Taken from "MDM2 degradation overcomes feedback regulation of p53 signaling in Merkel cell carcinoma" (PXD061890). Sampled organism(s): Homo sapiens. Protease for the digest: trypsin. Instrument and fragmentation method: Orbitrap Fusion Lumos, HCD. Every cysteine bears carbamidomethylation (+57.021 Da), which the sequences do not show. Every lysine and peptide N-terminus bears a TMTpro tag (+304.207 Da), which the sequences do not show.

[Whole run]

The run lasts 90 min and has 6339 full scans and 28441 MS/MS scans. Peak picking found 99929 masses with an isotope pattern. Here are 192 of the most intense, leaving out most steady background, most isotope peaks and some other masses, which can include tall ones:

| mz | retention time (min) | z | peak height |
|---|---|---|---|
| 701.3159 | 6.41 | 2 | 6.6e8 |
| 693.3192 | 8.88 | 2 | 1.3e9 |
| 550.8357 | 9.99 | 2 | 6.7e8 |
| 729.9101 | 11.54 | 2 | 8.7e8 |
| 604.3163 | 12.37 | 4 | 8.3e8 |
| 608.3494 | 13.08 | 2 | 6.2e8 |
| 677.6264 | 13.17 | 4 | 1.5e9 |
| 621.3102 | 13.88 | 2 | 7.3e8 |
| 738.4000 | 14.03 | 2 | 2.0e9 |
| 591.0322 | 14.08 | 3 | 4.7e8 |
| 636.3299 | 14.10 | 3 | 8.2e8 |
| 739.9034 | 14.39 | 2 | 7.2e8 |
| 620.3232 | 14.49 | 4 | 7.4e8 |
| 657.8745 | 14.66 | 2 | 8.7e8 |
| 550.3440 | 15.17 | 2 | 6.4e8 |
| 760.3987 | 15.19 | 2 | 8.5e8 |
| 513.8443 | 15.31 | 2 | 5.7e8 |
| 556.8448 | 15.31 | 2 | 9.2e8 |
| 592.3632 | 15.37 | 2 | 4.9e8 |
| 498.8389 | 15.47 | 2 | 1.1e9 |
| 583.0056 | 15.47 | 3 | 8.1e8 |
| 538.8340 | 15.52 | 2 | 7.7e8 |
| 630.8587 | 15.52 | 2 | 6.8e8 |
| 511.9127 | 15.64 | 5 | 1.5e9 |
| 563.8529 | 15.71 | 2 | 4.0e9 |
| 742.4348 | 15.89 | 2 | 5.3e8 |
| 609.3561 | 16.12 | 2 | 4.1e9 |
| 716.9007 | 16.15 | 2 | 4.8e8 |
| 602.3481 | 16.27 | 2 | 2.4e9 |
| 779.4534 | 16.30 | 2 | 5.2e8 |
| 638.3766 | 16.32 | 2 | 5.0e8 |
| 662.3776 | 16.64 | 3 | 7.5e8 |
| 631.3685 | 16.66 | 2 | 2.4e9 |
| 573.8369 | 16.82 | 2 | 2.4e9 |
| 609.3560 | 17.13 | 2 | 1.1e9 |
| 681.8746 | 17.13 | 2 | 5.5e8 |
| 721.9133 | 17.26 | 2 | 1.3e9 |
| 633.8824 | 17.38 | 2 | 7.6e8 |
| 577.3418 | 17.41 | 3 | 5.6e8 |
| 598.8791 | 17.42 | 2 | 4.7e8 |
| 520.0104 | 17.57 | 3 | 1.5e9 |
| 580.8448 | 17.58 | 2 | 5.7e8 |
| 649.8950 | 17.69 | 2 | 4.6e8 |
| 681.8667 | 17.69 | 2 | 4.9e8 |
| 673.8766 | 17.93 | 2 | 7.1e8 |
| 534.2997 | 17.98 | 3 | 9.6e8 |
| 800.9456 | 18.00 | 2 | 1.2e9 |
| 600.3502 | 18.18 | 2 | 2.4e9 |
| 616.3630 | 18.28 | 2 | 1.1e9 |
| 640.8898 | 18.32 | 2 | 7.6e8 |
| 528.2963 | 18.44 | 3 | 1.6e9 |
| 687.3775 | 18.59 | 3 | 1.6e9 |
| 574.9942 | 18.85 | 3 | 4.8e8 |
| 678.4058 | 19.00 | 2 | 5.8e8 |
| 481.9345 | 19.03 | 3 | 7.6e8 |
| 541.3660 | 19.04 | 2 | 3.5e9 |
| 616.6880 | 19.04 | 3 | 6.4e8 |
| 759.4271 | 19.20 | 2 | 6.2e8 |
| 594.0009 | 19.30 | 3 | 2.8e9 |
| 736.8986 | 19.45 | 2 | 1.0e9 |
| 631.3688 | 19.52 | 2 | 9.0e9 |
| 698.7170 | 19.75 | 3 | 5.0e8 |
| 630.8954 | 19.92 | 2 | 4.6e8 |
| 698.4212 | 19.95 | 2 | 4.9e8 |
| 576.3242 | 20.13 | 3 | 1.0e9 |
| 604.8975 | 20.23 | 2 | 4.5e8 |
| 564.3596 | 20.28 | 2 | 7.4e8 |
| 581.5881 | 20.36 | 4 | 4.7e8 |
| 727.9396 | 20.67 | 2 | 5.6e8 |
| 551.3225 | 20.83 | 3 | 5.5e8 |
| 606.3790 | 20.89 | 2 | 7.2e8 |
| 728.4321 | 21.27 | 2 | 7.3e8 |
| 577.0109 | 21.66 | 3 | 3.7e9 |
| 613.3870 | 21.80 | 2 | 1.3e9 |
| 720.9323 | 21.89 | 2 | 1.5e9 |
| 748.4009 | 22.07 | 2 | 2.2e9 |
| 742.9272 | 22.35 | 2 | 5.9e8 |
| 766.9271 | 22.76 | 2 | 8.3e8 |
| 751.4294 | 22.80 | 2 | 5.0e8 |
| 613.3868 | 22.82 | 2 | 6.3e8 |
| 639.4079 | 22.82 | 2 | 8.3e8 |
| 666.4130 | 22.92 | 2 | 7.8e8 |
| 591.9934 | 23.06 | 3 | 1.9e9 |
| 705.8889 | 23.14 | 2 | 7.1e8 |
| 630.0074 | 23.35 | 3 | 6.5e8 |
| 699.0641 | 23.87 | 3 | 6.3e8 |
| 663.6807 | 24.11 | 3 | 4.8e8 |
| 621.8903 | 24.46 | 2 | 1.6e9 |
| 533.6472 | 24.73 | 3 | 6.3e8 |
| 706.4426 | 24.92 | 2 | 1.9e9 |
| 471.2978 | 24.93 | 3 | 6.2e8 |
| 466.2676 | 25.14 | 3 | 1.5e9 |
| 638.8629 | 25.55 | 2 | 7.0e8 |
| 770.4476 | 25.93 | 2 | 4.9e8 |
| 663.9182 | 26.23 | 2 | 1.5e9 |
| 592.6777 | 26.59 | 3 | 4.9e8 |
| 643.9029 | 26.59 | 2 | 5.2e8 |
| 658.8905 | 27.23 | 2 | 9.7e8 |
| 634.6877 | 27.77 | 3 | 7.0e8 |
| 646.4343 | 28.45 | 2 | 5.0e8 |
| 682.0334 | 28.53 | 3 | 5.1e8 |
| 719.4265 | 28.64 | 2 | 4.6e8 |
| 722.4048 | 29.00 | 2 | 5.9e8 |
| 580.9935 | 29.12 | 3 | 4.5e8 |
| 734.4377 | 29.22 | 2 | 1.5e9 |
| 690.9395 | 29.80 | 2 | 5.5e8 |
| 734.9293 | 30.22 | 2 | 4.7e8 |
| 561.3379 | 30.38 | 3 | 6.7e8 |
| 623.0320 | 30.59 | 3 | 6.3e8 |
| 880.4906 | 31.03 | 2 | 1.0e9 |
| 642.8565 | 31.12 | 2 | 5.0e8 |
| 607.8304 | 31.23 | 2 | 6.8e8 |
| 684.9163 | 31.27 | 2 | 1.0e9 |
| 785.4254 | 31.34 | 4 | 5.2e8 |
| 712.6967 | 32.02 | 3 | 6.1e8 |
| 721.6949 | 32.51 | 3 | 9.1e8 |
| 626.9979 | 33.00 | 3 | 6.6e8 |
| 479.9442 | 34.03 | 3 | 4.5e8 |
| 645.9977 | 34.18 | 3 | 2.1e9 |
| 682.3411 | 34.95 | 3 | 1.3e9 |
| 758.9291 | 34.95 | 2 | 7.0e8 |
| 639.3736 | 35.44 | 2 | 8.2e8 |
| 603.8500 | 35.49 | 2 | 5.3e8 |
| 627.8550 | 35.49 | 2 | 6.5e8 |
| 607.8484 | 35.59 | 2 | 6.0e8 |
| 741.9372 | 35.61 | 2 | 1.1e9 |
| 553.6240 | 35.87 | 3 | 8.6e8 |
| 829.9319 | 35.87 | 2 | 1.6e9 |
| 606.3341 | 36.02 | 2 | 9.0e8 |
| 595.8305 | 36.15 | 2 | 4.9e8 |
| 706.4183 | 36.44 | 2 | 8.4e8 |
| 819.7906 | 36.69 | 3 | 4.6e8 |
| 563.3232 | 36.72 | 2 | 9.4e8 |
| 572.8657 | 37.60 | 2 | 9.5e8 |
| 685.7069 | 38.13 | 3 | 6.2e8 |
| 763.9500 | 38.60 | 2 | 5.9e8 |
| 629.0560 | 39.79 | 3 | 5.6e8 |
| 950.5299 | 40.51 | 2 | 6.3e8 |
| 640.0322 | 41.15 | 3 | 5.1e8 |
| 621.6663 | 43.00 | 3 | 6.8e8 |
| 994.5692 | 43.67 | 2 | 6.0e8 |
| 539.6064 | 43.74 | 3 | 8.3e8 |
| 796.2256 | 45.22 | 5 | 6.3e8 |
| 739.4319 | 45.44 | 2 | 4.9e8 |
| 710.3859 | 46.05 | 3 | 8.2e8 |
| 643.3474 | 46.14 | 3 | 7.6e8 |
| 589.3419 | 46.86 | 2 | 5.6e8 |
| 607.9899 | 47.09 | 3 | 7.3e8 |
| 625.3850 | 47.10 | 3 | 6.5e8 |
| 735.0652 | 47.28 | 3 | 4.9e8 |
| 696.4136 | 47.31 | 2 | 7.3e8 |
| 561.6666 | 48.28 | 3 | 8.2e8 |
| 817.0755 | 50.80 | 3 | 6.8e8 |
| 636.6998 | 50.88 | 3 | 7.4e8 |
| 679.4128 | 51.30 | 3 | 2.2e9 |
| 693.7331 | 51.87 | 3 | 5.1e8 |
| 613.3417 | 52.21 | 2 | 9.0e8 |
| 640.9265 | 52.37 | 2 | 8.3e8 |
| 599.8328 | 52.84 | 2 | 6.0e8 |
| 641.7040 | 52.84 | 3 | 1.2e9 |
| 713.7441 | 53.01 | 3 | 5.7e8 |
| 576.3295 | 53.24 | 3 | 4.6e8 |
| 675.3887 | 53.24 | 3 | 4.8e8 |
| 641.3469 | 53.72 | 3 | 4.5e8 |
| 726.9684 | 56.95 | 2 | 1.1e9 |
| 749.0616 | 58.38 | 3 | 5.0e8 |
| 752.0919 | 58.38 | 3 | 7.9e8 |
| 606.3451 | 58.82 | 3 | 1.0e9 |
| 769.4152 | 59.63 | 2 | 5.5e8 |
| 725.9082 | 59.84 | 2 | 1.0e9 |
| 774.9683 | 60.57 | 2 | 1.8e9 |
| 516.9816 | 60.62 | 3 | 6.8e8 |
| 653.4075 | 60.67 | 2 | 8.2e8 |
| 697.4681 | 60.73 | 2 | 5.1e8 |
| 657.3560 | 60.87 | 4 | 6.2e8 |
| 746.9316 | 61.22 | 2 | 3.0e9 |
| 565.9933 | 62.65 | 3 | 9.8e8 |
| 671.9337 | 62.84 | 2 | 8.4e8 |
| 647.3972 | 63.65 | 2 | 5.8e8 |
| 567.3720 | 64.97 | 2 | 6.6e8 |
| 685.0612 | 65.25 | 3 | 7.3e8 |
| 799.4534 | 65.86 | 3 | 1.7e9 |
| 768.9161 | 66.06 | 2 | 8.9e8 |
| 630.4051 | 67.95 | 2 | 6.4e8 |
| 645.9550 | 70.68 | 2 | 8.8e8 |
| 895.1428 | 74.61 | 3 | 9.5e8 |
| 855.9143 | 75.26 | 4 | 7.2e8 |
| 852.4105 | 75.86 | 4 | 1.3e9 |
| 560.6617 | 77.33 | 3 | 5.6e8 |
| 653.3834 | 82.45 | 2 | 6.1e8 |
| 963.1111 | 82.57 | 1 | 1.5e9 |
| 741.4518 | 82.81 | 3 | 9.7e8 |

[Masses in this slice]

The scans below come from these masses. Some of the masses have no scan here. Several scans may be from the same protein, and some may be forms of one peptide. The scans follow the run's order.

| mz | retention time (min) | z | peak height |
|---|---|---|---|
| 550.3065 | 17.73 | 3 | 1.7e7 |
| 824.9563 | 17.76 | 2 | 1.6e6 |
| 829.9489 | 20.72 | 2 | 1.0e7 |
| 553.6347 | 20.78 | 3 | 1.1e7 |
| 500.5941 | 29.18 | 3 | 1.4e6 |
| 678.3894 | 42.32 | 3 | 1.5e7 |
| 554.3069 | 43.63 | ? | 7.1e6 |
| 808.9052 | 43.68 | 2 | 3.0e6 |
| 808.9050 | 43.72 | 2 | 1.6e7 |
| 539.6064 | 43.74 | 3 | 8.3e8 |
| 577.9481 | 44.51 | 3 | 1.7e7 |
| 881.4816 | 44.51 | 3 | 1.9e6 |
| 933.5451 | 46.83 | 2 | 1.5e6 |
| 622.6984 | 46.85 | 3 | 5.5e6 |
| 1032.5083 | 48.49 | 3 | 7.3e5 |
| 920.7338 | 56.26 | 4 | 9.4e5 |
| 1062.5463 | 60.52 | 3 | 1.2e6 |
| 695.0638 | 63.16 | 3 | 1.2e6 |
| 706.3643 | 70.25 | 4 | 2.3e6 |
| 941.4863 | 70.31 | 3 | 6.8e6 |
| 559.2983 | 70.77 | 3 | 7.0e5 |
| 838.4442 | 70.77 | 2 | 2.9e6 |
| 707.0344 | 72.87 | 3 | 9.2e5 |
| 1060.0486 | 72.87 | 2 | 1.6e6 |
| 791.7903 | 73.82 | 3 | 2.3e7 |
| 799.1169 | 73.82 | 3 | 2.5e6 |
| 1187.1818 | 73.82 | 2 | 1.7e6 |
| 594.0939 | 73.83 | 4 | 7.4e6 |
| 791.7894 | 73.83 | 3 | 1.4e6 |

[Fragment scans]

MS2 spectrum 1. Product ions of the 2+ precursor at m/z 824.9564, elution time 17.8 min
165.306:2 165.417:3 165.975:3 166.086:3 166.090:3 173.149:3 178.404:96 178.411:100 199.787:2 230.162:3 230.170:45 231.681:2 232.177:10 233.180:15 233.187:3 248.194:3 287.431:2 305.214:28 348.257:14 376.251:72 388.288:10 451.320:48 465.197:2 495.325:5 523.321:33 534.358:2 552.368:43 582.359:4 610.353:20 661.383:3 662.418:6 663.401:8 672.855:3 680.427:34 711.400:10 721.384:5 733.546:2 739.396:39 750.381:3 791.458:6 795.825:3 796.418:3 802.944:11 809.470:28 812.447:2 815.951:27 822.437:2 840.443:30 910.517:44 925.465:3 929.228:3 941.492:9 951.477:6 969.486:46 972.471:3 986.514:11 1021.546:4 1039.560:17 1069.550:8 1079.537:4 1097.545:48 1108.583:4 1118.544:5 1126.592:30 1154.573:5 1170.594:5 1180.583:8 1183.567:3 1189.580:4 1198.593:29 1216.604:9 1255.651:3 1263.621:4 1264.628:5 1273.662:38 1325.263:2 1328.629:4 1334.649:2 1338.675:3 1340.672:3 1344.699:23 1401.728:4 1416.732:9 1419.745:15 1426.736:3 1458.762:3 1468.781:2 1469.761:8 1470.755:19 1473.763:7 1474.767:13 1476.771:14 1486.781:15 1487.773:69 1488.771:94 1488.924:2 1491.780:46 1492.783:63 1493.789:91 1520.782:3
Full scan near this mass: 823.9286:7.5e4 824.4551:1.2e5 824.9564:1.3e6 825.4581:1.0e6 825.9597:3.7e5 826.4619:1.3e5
Assigned peaks: 376.25 b1, 451.32 y1, 1097.55 b7, 969.49 b6, 910.52 y5, 552.37 y2, 739.40 b4, 1273.66 y8, 680.43 y3, 523.32 b2, 840.44 b5, 1126.59 y7, 1198.59 b8, 809.47 y4, 305.21 tag ion, 815.95 parent-H2O(2+), 610.35 b3, 1039.56 y6, 348.26 a1, 711.40 a4, 941.49 a6, 663.40 y3-NH3, 1069.55 a7, 1180.58 b8-H2O, 951.48 b6-H2O, 662.42 y3-H2O, 791.46 y4-H2O, 721.38 b4-H2O, 495.33 a2, 1170.59 a8, 1108.58 y7-H2O, 1021.55 y6-H2O, 1079.54 b7-H2O, 582.36 a3, 1255.65 y8-H2O, 812.45 a5, 822.44 b5-H2O, 534.36 y2-H2O, 465.20 int. FSET
Putative IDs:
* AFSETEQTK | very strong

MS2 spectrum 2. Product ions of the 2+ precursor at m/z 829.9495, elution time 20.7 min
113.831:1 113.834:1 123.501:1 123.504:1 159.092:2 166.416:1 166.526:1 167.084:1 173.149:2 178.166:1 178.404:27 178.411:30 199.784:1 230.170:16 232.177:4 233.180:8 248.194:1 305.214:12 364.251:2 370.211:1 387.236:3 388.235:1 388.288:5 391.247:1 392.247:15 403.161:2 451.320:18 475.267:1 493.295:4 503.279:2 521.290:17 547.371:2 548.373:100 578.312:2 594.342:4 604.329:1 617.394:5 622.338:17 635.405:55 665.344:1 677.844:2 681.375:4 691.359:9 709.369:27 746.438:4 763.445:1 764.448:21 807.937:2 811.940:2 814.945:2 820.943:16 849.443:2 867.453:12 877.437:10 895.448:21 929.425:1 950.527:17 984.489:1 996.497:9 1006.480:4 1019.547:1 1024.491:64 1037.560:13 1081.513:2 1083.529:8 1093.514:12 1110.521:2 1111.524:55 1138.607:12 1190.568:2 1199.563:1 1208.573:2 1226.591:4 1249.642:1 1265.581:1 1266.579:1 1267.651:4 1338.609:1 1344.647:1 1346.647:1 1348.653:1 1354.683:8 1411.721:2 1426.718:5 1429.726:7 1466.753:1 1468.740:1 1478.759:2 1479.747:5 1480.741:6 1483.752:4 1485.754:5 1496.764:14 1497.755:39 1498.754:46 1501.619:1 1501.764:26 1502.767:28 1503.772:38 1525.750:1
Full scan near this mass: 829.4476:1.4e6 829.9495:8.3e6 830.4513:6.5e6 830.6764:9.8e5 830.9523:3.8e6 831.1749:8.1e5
Assigned peaks: 548.37 y2, 1024.49 b6, 1111.52 b7, 635.41 y3, 709.37 b4, 895.45 b5, 764.45 y4, 451.32 y1, 950.53 y5, 521.29 b2, 622.34 b3, 820.94 parent-H2O(2+), 392.25 b1, 1037.56 y6, 1093.51 b7-H2O, 867.45 a5, 1138.61 y7, 305.21 tag ion, 877.44 b5-H2O, 691.36 b4-H2O, 996.50 a6, 1083.53 a7, 617.39 y3-H2O, 594.34 a3, 746.44 y4-H2O, 493.30 a2, 1006.48 b6-H2O, 1267.65 y8, 681.38 a4, 159.09 imm(W), 364.25 a1, 503.28 b2-H2O, 1208.57 b8, 403.16 int. SWE, 1190.57 b8-H2O, 1019.55 y6-H2O, 1249.64 y8-H2O, 604.33 b3-H2O
Putative IDs:
* SETSWESPK | very strong

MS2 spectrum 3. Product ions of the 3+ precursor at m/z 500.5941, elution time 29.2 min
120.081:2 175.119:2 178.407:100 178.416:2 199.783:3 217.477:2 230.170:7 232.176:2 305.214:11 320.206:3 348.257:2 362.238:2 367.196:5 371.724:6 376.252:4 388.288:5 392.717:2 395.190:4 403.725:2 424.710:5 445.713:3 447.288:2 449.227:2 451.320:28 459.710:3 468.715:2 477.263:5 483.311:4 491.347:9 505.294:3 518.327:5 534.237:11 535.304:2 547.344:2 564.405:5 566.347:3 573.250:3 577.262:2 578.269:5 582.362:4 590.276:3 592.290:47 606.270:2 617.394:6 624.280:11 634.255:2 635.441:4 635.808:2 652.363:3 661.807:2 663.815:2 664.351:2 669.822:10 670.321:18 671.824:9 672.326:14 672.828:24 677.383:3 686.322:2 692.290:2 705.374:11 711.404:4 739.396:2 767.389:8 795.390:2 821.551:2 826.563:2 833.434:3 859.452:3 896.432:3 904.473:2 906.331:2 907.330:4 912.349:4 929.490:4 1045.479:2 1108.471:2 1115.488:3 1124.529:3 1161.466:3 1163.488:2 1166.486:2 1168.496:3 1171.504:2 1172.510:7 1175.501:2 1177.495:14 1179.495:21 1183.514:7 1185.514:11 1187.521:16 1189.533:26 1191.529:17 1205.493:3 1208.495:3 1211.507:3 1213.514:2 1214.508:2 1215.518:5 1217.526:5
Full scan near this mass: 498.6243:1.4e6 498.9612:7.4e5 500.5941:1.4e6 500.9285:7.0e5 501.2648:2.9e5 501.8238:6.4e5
Assigned peaks: 451.32 y1, 305.21 tag ion, 767.39 b4, 424.71 y4(2+), 367.20 y3(2+), 582.36 y2, 376.25 b1, 652.36 b3, 1124.53 y6, 120.08 imm(F), 739.40 a4, 348.26 a1
Putative IDs:
* AFEDEMK, carrying a sodium ion in place of a proton (+21.982 Da) at an undetermined site | weak

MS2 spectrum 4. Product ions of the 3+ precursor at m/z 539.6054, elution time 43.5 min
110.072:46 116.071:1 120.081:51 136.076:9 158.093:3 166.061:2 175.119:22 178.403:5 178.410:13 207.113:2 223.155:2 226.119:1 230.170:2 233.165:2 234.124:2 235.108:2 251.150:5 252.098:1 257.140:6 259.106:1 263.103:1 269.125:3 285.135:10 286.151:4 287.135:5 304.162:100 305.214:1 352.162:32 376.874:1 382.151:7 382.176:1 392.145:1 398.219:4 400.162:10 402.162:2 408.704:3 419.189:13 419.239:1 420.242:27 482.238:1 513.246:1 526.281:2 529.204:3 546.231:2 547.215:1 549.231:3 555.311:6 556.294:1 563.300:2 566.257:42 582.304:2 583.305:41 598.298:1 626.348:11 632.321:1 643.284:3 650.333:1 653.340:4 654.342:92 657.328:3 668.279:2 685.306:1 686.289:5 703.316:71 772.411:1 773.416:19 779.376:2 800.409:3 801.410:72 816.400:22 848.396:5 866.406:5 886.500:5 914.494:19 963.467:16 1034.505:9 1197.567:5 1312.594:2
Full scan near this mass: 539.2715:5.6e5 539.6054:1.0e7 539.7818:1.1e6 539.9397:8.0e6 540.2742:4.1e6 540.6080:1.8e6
Assigned peaks: 304.16 y2, 654.34 b3, 801.41 b4, 703.32 y5, 120.08 imm(F), 110.07 imm(H), 566.26 y4, 583.31 b2, 352.16 y5(2+), 420.24 b1, 175.12 y1, 816.40 y6, 773.42 a4, 914.49 b5, 963.47 y7, 419.19 y3, 626.35 a3, 400.16 int. HFD, 285.14 int. HF, 1034.51 y8, 136.08 imm(Y), 257.14 int. HF-CO, 555.31 a2, 1197.57 y9, 686.29 y5-NH3, 287.14 y2-NH3, 251.15 int. IH, 886.50 a5, 398.22 int. FIH, 286.15 y2-H2O, 549.23 y4-NH3, 657.33 b8(2+), 408.70 y6(2+), 529.20 int. HFDE, 158.09 y1-NH3, 235.11 int. YA, 223.16 int. IH-CO, 526.28 b6(2+), 402.16 y3-NH3, 207.11 int. YA-CO, 513.25 int. IHFD, 263.10 int. FD, 685.31 y5-H2O, 305.21 tag ion, 392.15 int. FDE, 382.18 int. YAF, 482.24 y7(2+)
Putative IDs:
* DYAFIHFDER | very strong

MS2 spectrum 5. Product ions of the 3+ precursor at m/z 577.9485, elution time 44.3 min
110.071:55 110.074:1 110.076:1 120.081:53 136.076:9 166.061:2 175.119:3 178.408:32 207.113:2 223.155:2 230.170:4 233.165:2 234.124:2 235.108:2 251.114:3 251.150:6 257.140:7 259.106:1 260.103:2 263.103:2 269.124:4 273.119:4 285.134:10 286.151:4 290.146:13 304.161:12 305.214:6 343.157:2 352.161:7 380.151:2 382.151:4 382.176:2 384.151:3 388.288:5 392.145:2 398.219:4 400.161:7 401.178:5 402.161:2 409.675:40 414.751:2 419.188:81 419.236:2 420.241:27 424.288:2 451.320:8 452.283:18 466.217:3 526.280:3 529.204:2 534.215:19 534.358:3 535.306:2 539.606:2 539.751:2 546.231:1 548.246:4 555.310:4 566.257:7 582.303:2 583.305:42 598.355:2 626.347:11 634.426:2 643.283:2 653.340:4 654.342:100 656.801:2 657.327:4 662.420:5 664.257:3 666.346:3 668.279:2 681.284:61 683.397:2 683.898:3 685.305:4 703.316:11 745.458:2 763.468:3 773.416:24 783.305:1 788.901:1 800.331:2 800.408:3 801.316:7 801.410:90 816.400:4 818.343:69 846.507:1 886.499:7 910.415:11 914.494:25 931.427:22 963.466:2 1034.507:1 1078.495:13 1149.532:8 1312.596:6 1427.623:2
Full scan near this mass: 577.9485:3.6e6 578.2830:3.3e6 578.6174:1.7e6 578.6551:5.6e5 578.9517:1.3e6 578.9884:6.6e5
Relative to scan 4, this peptide measures about 115.03 Da heavier. Shared peaks include scan 4's b1, b2, b3, b4, b5, b6(2+) and b8(2+). Moved by the same mass: that scan's y1 to 290.15 (y2 here), y2 to 419.19 (y3 here), y3 to 534.22 (y4 here), y4 to 681.28 (y5 here), y5 to 818.34 (y6 here).
Assigned peaks: 654.34 b3, 801.41 b4, 419.19 y3, 818.34 y6, 681.28 y5, 110.07 imm(H), 120.08 imm(F), 583.31 b2, 409.68 y6(2+), 420.24 b1, 914.49 b5, 773.42 a4, 931.43 y7, 534.22 y4, 1078.50 y8, 290.15 y2, 626.35 a3, 285.13 int. HF, 136.08 imm(Y), 1149.53 y9, 400.16 int. HFD, 886.50 a5, 257.14 int. HF-CO, 801.32 y6-NH3, 305.21 tag ion, 1312.60 y10, 251.15 int. IH, 401.18 y3-H2O, 286.15 int. ER, 555.31 a2, 273.12 y2-NH3, 398.22 int. FIH, 657.33 b8(2+), 548.25 int. FDER, 466.22 y7(2+), 526.28 b6(2+), 664.26 y5-NH3, 529.20 int. HFDE, 402.16 y3-NH3, 235.11 int. YA, 539.75 y8(2+), 223.16 int. IH-CO, 382.18 int. YAF, 656.80 y10(2+), 263.10 int. FD, 800.33 y6-H2O, 207.11 int. YA-CO, 392.15 int. FDE
Putative IDs:
* DYAFIHFDERD | very strong

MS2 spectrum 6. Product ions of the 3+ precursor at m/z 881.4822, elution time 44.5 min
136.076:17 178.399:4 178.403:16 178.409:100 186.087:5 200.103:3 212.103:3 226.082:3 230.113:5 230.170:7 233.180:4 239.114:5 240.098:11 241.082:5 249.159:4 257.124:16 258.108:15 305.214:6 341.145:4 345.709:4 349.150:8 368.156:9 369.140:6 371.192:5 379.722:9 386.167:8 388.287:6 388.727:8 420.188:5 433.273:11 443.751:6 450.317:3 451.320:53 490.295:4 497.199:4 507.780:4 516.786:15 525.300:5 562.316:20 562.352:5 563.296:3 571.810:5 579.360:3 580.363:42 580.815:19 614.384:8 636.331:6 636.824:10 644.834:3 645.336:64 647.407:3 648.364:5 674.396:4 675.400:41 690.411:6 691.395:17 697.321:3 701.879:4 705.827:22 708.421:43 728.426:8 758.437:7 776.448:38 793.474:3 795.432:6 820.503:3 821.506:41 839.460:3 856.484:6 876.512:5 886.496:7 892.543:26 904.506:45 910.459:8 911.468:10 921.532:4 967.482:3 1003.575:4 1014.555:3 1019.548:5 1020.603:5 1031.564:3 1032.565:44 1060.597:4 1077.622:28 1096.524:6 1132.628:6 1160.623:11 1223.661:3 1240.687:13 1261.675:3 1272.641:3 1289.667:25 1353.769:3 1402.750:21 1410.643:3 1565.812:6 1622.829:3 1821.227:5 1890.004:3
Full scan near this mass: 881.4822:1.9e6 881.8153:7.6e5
Assigned peaks: 451.32 y1, 904.51 b5, 1032.57 b6, 708.42 y3, 580.36 y2, 675.40 b3, 821.51 y4, 776.45 b4, 1077.62 y7, 892.54 y5, 1289.67 b8, 1402.75 b9, 562.32 b2, 691.40 y3-NH3, 136.08 imm(Y), 257.12 int. QQ, 258.11 int. QE, 1240.69 y8, 1160.62 b7, 433.27 b1, 240.10 int. QE-H2O, 368.16 int. QQE-H2O, 349.15 int. YGQ, 386.17 int. QQE, 886.50 b5-H2O, 758.44 b4-H2O, 305.21 tag ion, 690.41 y3-H2O, 1565.81 b10, 1020.60 y6, 230.11 int. TQ, 562.35 y2-H2O, 876.51 a5, 186.09 int. GQ, 371.19 int. QEL, 420.19 int. YGQA, 1003.58 y6-NH3, 1060.60 y7-NH3, 345.71 y3-H2O(2+), 647.41 a3, 1272.64 b8-NH3, 1014.56 b6-H2O, 212.10 int. TQ-H2O, 1261.68 a8, 1353.77 y9, 1223.66 y8-NH3, 200.10 int. QA, 1622.83 b11
Putative IDs:
* QELTQQQELYGQALQEK | very strong
Another precursor seems to contribute: GQGTFDGEENAVLYQNYK [z=3] - 490.30 b2, 614.38 y2, 648.36 b4, 728.43 y3, 795.43 b5, 856.48 y4, 910.46 b6, 967.48 b7, 1019.55 y5, 1096.52 b8, 1132.63 y6, 1410.64 b11

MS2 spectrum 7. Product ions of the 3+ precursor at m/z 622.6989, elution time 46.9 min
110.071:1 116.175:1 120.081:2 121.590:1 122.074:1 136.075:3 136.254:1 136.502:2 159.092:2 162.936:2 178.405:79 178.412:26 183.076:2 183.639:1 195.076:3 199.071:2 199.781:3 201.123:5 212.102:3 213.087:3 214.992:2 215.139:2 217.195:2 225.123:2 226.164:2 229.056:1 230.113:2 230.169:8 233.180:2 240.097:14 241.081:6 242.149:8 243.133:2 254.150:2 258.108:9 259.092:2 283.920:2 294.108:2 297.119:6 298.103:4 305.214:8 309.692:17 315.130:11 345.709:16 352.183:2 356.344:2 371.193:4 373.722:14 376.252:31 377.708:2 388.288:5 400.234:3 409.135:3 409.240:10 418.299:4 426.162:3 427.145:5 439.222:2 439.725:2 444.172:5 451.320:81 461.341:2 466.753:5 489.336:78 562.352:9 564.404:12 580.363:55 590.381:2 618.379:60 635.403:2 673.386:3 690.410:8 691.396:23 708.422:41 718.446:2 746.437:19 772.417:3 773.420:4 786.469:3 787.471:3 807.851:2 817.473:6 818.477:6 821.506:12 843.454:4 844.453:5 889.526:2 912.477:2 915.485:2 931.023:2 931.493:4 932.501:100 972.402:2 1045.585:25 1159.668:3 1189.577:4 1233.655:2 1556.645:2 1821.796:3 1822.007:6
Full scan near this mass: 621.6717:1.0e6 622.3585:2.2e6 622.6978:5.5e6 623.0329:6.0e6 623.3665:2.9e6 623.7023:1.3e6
Assigned peaks: 932.50 b6, 451.32 y1, 489.34 b2, 618.38 b3, 580.36 y2, 708.42 y3, 376.25 b1, 1045.59 b7, 691.40 y3-NH3, 746.44 b4, 345.71 y3-H2O(2+), 240.10 int. EQ-H2O, 821.51 y4, 315.13 int. QAD, 258.11 int. EQ, 562.35 y2-H2O, 690.41 y3-H2O, 305.21 tag ion, 242.15 int. LQ, 817.47 b5, 444.17 int. EQAD, 371.19 int. IEQ, 718.45 a4, 461.34 a2, 226.16 y1(2+), 590.38 a3, 230.11 int. EQ-CO, 243.13 int. IE, 225.12 int. IE-H2O, 215.14 int. IE-CO
Putative IDs:
* AIEQADLLQEK | very strong

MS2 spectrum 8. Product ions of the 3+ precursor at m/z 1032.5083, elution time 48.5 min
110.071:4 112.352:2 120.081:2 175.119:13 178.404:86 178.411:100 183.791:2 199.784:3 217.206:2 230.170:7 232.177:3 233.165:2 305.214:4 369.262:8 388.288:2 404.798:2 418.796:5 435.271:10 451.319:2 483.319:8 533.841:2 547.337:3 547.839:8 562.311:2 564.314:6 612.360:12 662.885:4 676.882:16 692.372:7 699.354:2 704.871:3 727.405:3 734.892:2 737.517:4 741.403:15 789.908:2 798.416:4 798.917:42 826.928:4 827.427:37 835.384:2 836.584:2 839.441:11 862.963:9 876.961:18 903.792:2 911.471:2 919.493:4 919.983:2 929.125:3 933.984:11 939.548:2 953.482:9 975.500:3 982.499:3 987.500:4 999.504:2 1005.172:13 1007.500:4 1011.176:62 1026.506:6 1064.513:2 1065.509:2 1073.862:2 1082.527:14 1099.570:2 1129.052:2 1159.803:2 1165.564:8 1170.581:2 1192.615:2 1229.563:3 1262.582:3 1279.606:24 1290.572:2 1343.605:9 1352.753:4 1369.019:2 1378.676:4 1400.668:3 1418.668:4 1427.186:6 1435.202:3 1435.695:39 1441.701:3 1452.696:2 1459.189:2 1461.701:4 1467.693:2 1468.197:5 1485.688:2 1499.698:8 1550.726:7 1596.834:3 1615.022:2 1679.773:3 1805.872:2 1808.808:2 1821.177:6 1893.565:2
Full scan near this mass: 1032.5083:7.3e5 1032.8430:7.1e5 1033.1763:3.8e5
Assigned peaks: 1011.18 parent-CH4SO(3+), 798.92 b8(2+), 1435.70 y12-CH4SO, 827.43 b9(2+), 1279.61 y10-CH4SO, 876.96 b10(2+), 676.88 b6(2+), 741.40 b7(2+), 1082.53 y8, 175.12 y1, 612.36 b5(2+), 839.44 y6, 933.98 b11(2+), 435.27 y3, 953.48 y7, 1343.61 y10, 369.26 b1(2+), 1499.70 y12, 547.84 b4(2+), 483.32 b3(2+), 1165.56 y9-CH4SO, 692.37 y5, 1550.73 y13-CH4SO, 564.31 y4, 1026.51 parent-H2O(3+), 418.80 b2(2+), 305.21 tag ion, 737.52 b1, 1007.50 b12(2+), 1378.68 y11-CH4SO, 1352.75 b6, 1679.77 y14-CH4SO, 1229.56 y9, 1596.83 b8, 1129.05 b14(2+), 1452.70 b19-NH3(2+), 1065.51 y8-NH3, 1808.81 y15-CH4SO, 1064.51 y8-H2O, 836.58 b2, 120.08 imm(F), 789.91 b8-H2O(2+)
Putative IDs:
* KVEEEEEDGVNM[Oxidation]ENFQEFIR | very strong

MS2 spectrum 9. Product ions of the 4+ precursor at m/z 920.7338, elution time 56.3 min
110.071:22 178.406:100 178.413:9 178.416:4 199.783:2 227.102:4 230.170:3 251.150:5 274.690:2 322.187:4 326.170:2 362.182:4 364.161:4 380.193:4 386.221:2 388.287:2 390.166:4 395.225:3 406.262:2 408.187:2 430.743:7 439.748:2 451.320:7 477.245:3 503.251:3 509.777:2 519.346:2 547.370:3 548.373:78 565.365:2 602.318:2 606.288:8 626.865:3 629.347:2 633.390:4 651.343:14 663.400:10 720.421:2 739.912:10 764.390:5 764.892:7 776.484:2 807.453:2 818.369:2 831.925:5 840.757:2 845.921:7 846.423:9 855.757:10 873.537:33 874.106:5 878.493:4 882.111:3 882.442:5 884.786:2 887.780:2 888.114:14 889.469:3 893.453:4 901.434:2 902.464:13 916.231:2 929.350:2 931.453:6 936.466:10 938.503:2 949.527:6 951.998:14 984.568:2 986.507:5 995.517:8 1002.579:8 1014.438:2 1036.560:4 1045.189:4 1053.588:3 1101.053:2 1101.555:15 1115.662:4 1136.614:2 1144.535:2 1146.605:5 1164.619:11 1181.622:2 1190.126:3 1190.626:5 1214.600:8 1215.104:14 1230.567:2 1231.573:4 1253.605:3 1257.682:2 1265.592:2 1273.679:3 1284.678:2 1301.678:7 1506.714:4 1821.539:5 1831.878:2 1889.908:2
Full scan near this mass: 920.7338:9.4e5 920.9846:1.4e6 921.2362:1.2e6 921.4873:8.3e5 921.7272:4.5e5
Assigned peaks: 548.37 y2, 873.54 y5, 110.07 imm(H), 1101.56 b18(2+), 651.34 b10(2+), 1215.10 b20(2+) iso1, 952.00 b15(2+), 902.46 b14(2+), 1164.62 b9, 663.40 y3, 936.47 b23(3+), 739.91 y10(2+), 855.76 b21(3+), 846.42 b13(2+) iso1, 1002.58 y6, 606.29 int. PEHLE, 1214.60 b20(2+), 995.52 b16(2+), 451.32 y1, 845.92 b13(2+), 1301.68 b10, 764.89 b12(2+) iso1, 949.53 b7, 1190.63 y18(2+) iso1, 764.39 b12(2+), 251.15 int. HL, 986.51 b16-H2O(2+), 1146.61 b9-H2O, 633.39 b3, 893.45 b22(3+), 1115.66 y7, 1036.56 b8, 878.49 b6, 390.17 int. PEY, 362.18 int. EHL-H2O, 227.10 int. PE, 364.16 int. HPE, 380.19 int. EHL, 503.25 int. PEYL, 1273.68 a10, 1190.13 y18(2+), 889.47 y13(2+), 477.25 int. PEHL, 626.87 y8(2+), 602.32 int. PEYLV, 807.45 b5, 519.35 b2, 326.17 int. PID, 776.48 y4, 406.26 b1, 916.23 parent-H2O(4+), 984.57 y6-H2O, 720.42 b4, 1181.62 y18-NH3(2+), 274.69 y2(2+)
Putative IDs:
* TLNSSAASQHPEYLVSPDPEHLEPIDPK | very strong

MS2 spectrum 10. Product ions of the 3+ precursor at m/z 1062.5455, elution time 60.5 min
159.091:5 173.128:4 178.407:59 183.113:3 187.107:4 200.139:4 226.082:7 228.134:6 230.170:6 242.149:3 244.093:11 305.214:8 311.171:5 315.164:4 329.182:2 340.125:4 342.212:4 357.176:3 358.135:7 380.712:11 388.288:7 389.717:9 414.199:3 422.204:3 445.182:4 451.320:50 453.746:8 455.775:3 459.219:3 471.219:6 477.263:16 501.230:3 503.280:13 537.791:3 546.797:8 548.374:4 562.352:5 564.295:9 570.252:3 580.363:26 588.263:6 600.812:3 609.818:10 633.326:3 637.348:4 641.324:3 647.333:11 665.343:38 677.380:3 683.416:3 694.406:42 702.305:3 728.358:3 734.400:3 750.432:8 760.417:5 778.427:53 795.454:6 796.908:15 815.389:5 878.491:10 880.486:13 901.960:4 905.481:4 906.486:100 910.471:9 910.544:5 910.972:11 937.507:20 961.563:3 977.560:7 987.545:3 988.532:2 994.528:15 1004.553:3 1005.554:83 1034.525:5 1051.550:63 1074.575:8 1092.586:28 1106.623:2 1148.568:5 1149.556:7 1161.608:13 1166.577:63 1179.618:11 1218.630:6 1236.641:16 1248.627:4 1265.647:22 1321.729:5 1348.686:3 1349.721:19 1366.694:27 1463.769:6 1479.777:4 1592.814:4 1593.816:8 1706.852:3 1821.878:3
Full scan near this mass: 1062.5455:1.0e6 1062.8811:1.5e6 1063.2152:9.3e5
Assigned peaks: 906.49 b6, 1005.55 b7, 1166.58 y8, 1051.55 y7, 778.43 b5, 451.32 y1, 694.41 y3, 665.34 b4, 1092.59 b8, 1366.69 y10, 580.36 y2, 1265.65 y9, 937.51 y5, 1349.72 b11, 1236.64 b10, 477.26 b2, 994.53 y6, 880.49 y4, 1161.61 b9-H2O, 1179.62 b9, 647.33 b4-H2O, 244.09 int. NE, 878.49 a6, 564.30 b3, 1593.82 y12, 750.43 a5, 1074.58 b8-H2O, 305.21 tag ion, 358.14 int. NEN, 1149.56 y8-NH3, 226.08 int. NE-H2O, 977.56 a7, 1463.77 b12, 1218.63 b10-H2O, 228.13 int. QV, 471.22 int. LNEN, 760.42 b5-H2O, 159.09 imm(W), 1148.57 y8-H2O, 562.35 y2-H2O, 311.17 int. NLT-H2O, 1034.53 y7-NH3, 1321.73 a11, 200.14 int. QV-CO, 1592.81 b13, 1479.78 y11, 1248.63 y9-NH3, 340.13 int. NEN-H2O, 637.35 a4, 187.11 int. VS, 315.16 int. QVS, 677.38 y3-NH3, 1348.69 y10-H2O, 987.55 b7-H2O, 357.18 int. LNE, 1706.85 b14, 414.20 int. GLNE, 242.15 int. LQ, 633.33 y9(2+), 988.53 b7-NH3, 329.18 int. NLT
Putative IDs:
* GDSTLQVSSGLNENLTVN[Deamidated]GGGWNEK | very strong

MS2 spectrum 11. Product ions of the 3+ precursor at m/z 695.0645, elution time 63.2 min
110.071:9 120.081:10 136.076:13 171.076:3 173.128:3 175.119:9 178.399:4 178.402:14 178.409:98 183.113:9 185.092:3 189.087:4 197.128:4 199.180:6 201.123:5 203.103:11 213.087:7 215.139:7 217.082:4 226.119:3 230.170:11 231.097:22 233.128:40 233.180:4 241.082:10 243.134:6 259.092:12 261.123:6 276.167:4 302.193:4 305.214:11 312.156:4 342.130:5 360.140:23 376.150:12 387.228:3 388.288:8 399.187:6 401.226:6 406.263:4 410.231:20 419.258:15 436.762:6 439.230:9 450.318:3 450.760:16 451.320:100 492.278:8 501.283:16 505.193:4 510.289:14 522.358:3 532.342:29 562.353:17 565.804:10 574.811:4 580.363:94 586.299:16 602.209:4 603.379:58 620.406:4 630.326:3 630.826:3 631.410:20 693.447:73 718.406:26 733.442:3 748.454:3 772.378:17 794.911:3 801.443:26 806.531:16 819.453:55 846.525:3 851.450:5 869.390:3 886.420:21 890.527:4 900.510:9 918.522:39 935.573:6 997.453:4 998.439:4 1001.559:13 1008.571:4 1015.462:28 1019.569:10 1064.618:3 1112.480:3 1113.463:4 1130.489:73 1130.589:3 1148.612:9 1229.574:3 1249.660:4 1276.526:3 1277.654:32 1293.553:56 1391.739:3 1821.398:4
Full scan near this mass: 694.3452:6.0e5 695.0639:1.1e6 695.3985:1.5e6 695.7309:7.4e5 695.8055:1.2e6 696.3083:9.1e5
Assigned peaks: 451.32 y1, 580.36 y2, 693.45 y3, 603.38 b3, 819.45 b5, 918.52 b6, 1277.65 b9, 532.34 b2, 801.44 b5-H2O, 718.41 b4, 360.14 int. TEE, 231.10 int. TE, 562.35 y2-H2O, 806.53 y4, 419.26 b1, 1001.56 b7-H2O, 259.09 int. EE, 203.10 int. TE-CO, 305.21 tag ion, 1019.57 b7, 241.08 int. EE-H2O, 1148.61 b8, 900.51 b6-H2O, 183.11 int. TV-H2O, 213.09 int. TE-H2O, 215.14 int. EI-CO, 935.57 y5, 243.13 int. EI, 342.13 int. TEE-H2O, 201.12 int. TV, 189.09 int. N[Deamidated]T-CO, 1249.66 a9, 890.53 a6, 217.08 int. N[Deamidated]T, 173.13 int. TV-CO, 1064.62 y6
Putative IDs:
* NLAN[Deamidated]TVTEEILEK | very strong

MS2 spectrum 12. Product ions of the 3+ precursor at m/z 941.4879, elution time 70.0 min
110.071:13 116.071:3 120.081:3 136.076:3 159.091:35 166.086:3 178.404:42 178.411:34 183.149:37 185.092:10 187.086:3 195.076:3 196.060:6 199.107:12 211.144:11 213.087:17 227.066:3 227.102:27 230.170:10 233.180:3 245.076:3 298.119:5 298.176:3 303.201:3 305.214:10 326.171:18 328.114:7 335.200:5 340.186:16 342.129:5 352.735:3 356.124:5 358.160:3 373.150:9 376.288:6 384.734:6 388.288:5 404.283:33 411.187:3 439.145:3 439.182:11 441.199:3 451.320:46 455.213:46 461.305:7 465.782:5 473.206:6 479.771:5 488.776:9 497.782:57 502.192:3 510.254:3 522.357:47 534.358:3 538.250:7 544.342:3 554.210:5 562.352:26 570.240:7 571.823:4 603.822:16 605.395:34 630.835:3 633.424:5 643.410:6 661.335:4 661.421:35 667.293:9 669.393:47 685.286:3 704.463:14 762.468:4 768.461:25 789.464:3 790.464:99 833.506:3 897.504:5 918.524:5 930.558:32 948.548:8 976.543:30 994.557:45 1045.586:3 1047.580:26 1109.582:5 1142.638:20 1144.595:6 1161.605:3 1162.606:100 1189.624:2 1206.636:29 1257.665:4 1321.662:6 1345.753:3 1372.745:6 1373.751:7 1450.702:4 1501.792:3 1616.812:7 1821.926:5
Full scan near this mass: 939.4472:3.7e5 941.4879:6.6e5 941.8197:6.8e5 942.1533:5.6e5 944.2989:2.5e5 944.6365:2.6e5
Assigned peaks: 1162.61 b8, 790.46 b5, 497.78 y6(2+), 522.36 y2, 669.39 y3, 451.32 y1, 455.21 int. DPIE, 994.56 y6, 183.15 int. PI-CO, 159.09 imm(W), 661.42 b4, 605.40 y3-CH4SO, 404.28 b1, 930.56 y6-CH4SO, 976.54 b6, 1206.64 y8, 227.10 int. PE, 1047.58 b7, 562.35 b3, 768.46 y4, 1142.64 y8-CH4SO, 326.17 int. DPI, 213.09 int. DP, 340.19 int. PIE, 603.82 y8(2+), 704.46 y4-CH4SO, 199.11 int. PE-CO, 439.18 int. PDPE, 211.14 int. PI, 185.09 int. DP-CO, 305.21 tag ion, 373.15 int. WAD, 667.29 int. PIEDPD, 488.78 y6-H2O(2+), 948.55 a6, 461.31 b2, 1373.75 b10 iso1, 538.25 int. PDPEV, 1616.81 b12, 328.11 int. DPD, 1144.60 b8-H2O, 384.73 y4(2+), 473.21 int. PEVM[Oxidation], 1372.75 b10, 1321.66 y9, 643.41 b4-H2O, 376.29 a1, 465.78 y6-CH4SO(2+), 633.42 a4, 335.20 y3(2+), 897.50 y5, 1109.58 y7, 342.13 int. EDP, 1257.67 y9-CH4SO, 571.82 y8-CH4SO(2+), 1450.70 y10, 661.34 y9(2+), 762.47 a5, 544.34 b3-H2O, 685.29 int. PDPEVM[Oxidation], 833.51 y5-CH4SO, 352.74 y4-CH4SO(2+), 502.19 int. EWAD, 441.20 int. DPEV, 534.36 a3, 1045.59 y7-CH4SO, 1501.79 b11, 358.16 int. IED, 303.20 y3-CH4SO(2+), 227.07 int. ED-H2O, 245.08 int. ED
Putative IDs:
* VGTVEWADPIEDPDPEVM[Oxidation]AK | very strong

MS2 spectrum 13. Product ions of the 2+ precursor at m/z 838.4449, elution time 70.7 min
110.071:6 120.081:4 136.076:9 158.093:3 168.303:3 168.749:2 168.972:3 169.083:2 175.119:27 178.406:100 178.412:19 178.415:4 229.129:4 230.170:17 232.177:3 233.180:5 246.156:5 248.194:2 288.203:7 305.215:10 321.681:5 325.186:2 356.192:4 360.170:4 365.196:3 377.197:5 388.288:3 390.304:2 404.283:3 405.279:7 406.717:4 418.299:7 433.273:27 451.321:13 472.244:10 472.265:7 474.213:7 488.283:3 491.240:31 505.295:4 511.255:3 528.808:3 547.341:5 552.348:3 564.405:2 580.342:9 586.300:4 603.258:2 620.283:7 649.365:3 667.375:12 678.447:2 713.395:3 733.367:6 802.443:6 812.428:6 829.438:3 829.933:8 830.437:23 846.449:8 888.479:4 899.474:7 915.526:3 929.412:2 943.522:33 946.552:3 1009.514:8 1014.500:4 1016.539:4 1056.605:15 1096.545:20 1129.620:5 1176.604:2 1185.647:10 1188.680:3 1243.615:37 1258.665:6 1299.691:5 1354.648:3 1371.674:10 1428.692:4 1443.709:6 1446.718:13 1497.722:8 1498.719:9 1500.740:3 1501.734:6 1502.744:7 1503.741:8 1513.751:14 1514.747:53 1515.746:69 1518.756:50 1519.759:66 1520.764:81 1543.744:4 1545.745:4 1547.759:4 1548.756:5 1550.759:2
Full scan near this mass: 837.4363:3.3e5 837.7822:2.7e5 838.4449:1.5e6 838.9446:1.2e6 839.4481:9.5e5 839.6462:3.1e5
Assigned peaks: 1243.62 y10, 943.52 b5, 491.24 y4, 175.12 y1, 433.27 b1, 830.44 b4, 1096.55 y9, 1056.61 b6, 667.38 b3, 305.22 tag ion, 1185.65 b7, 136.08 imm(Y), 580.34 b2, 1009.51 y8, 846.45 y7, 829.93 parent-NH3(2+), 620.28 y5, 474.21 y4-NH3, 405.28 a1, 733.37 y6, 812.43 b4-H2O, 802.44 a4, 246.16 y2, 377.20 y3, 1299.69 b8, 229.13 y2-NH3, 120.08 imm(F), 360.17 y3-NH3, 829.44 parent-H2O(2+), 649.37 b3-H2O, 158.09 y1-NH3, 915.53 a5, 511.26 int. FSYL, 552.35 a2, 603.26 y5-NH3
Putative IDs:
* QFSYLIENMAR | very strong

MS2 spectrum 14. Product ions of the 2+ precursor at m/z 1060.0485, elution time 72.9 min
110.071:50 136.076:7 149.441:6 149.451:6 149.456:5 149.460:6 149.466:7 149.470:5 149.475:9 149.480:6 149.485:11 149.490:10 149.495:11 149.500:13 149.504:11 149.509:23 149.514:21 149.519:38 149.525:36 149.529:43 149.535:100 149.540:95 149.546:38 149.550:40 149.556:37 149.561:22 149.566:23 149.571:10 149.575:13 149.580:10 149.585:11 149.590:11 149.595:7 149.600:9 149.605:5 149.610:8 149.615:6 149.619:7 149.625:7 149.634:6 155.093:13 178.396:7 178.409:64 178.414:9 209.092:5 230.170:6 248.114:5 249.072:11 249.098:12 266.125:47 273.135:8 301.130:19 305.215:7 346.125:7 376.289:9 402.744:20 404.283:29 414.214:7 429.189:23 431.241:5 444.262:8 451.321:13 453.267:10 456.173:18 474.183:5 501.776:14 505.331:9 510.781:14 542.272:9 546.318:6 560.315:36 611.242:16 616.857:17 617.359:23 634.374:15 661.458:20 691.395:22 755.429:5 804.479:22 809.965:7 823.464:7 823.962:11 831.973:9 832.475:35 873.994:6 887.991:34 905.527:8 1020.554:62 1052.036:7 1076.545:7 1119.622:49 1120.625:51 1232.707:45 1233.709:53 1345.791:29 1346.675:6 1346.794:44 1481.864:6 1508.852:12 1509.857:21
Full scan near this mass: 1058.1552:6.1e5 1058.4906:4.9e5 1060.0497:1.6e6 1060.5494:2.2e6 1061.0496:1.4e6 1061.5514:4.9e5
Assigned peaks: 1020.55 b7, 1233.71 b9 iso1, 1120.63 b8 iso1, 110.07 imm(H), 1119.62 b8, 1232.71 b9, 1346.79 b10 iso1, 404.28 b1, 1345.79 b10, 429.19 int. YHQ, 691.40 b4, 804.48 b5, 1509.86 b11 iso1, 456.17 y4-H2O, 611.24 y5, 634.37 b3, 1508.85 b11, 823.96 b12(2+) iso1, 249.07 y2, 505.33 b2, 376.29 a1, 542.27 int. LYHQ, 905.53 b6, 305.22 tag ion, 414.21 int. LYH, 346.13 y3, 136.08 imm(Y), 823.46 b12(2+), 474.18 y4
Putative IDs:
* VTEGLTDVILYHQPDD | very strong

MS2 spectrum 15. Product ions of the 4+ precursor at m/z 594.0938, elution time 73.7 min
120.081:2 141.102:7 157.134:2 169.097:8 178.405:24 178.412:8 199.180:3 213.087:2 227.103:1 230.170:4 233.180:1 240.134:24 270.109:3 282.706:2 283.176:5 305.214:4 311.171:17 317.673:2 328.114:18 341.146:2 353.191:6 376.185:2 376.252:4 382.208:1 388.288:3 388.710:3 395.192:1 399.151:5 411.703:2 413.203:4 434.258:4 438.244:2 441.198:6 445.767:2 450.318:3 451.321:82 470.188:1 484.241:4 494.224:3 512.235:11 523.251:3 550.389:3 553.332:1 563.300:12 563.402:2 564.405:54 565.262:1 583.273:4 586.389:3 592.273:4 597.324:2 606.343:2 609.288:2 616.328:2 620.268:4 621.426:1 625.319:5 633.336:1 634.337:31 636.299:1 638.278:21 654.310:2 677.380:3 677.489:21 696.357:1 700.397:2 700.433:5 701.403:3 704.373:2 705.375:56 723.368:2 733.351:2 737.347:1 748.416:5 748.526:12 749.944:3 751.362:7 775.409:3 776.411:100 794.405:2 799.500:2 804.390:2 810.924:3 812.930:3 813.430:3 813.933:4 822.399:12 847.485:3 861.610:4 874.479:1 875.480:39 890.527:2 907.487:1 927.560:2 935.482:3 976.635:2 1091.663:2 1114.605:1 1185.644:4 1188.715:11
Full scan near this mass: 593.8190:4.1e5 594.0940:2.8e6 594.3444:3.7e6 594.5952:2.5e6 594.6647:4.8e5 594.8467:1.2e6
Assigned peaks: 776.41 b5, 451.32 y1, 705.38 b4, 564.41 y2, 875.48 b6, 634.34 b3, 240.13 int. PAA, 677.49 y3, 328.11 int. PDD, 311.17 int. PAAA, 748.53 y4, 563.30 b2, 512.24 int. PDDLA, 1188.72 y8, 169.10 int. PA, 141.10 int. PA-CO, 441.20 int. PDDL, 625.32 int. PDDLAL, 748.42 a5, 399.15 int. APDD, 434.26 b1, 305.21 tag ion, 861.61 y5, 1185.64 b10, 847.49 a6, 749.94 y12(2+), 677.38 a4, 523.25 int. PAAAPD, 976.64 y6, 213.09 int. PD, 282.71 y2(2+), 606.34 a3, 616.33 b3-H2O, 1091.66 y7, 1114.61 b9
Putative IDs:
* EEAAAVPAAAPDDLALLK | very strong
Another precursor seems to contribute: APLNVQFNSPLPGDAVK [z=4] - 550.39 y2, 586.39 b3, 621.43 y3, 700.43 b4, 799.50 b5, 890.53 y6, 927.56 b6

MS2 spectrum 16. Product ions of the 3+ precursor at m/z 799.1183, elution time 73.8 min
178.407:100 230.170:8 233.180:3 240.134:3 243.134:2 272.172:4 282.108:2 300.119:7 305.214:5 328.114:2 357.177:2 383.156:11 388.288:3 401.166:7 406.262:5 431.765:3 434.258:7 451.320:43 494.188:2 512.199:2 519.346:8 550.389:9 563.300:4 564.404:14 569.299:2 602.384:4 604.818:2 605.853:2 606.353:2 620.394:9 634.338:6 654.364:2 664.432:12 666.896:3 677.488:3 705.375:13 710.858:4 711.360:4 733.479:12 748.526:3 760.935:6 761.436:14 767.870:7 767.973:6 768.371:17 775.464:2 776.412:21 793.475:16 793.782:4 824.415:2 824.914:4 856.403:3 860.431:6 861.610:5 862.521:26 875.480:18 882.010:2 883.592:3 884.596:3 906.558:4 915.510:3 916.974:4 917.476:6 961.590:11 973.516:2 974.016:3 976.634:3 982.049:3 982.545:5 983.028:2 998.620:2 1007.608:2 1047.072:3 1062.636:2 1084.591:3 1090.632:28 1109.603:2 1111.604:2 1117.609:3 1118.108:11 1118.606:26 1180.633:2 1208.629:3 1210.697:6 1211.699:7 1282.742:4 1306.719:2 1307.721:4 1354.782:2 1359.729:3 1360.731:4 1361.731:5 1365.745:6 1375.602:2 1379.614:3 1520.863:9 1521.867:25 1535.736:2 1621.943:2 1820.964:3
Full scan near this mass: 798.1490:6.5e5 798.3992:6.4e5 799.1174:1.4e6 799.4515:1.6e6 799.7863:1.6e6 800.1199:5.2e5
Against scan 15, this peptide measures about 21.99 Da heavier. Recurring here: that scan's b5, b6, y1, y2, y3, y4, y5 and y6. Moved by the same mass, divided by the ion's charge: scan 15's y8 to 1210.70, y12(2+) to 760.94.
Assigned peaks: 451.32 y1, 776.41 b5, 875.48 b6, 564.40 y2, 705.38 b4, 1520.86 y12, 1211.70 y8 iso1, 434.26 b1, 1210.70 y8, 760.94 y12(2+), 634.34 b3, 861.61 y5, 305.21 tag ion, 406.26 a1, 563.30 b2, 677.49 y3, 748.53 y4, 976.63 y6, 240.13 int. PAA, 606.35 y8(2+) iso1, 605.85 y8(2+)
Putative IDs:
* EEAAAVPAAAPDDLALLK with a sodium ion in place of a proton (+21.982 Da) (unlocalised) | strong

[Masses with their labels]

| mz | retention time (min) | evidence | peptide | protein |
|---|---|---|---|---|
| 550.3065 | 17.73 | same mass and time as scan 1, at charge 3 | AFSETEQTK | BZW2 |
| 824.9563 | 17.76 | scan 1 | AFSETEQTK | BZW2 |
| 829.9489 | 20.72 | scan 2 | SETSWESPK | MTDH |
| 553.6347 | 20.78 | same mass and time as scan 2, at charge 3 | SETSWESPK | MTDH |
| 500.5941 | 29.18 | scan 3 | AFEDEMK, carrying a sodium ion in place of a proton (+21.982 Da) at an undetermined site (only a guess) | BZW2, if the peptide is right |
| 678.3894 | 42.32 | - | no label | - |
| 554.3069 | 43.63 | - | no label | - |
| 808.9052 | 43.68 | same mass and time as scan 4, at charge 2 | DYAFIHFDER | SYNCRIP |
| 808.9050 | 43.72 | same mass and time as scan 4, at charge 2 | DYAFIHFDER | SYNCRIP |
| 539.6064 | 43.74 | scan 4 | DYAFIHFDER | SYNCRIP |
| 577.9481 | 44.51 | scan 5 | DYAFIHFDERD | SYNCRIP |
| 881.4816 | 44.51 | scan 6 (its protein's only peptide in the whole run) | QELTQQQELYGQALQEK | CCHCR1 (rests on one peptide) |
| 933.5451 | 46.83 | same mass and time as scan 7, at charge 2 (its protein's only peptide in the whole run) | AIEQADLLQEK | AP1S2 (rests on one peptide) |
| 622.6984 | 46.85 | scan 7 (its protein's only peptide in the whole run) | AIEQADLLQEK | AP1S2 (rests on one peptide) |
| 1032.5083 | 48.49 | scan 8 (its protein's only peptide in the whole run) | KVEEEEEDGVNM[Oxidation]ENFQEFIR | TTLL5 (rests on one peptide) |
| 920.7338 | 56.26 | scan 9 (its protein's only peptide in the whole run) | TLNSSAASQHPEYLVSPDPEHLEPIDPK | NOCT (rests on one peptide) |
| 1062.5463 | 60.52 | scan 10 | GDSTLQVSSGLNENLTVN[Deamidated]GGGWNEK | MTDH |
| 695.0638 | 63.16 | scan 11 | NLAN[Deamidated]TVTEEILEK | SYNCRIP |
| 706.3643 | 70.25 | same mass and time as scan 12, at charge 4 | VGTVEWADPIEDPDPEVM[Oxidation]AK | SYNCRIP |
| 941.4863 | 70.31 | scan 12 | VGTVEWADPIEDPDPEVM[Oxidation]AK | SYNCRIP |
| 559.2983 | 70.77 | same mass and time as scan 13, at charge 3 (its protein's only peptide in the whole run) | QFSYLIENMAR | MRPS2 (rests on one peptide) |
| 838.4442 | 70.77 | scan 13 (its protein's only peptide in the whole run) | QFSYLIENMAR | MRPS2 (rests on one peptide) |
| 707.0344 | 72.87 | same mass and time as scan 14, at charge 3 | VTEGLTDVILYHQPDD | SYNCRIP |
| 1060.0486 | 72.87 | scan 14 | VTEGLTDVILYHQPDD | SYNCRIP |
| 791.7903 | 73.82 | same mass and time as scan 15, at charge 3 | EEAAAVPAAAPDDLALLK | MTDH |
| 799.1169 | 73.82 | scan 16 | EEAAAVPAAAPDDLALLK with a sodium ion in place of a proton (+21.982 Da); the site is not settled | MTDH |
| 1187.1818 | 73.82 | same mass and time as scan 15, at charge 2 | EEAAAVPAAAPDDLALLK | MTDH |
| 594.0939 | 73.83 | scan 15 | EEAAAVPAAAPDDLALLK | MTDH |
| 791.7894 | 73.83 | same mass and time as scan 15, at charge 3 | EEAAAVPAAAPDDLALLK | MTDH |

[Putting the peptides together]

- Scans 2, 10, 15 and 16: 3 peptides of Protein LYRIC (MTDH, Q86UE4). These scans cover residues 90-107, 265-289 and 562-570 of its 582 residues.
- Scans 4, 5, 11, 12 and 14: 5 peptides of Heterogeneous nuclear ribonucleoprotein Q (SYNCRIP, O60506). These scans cover residues 266-281, 317-336, 344-356 and 372-382 of its 623 residues.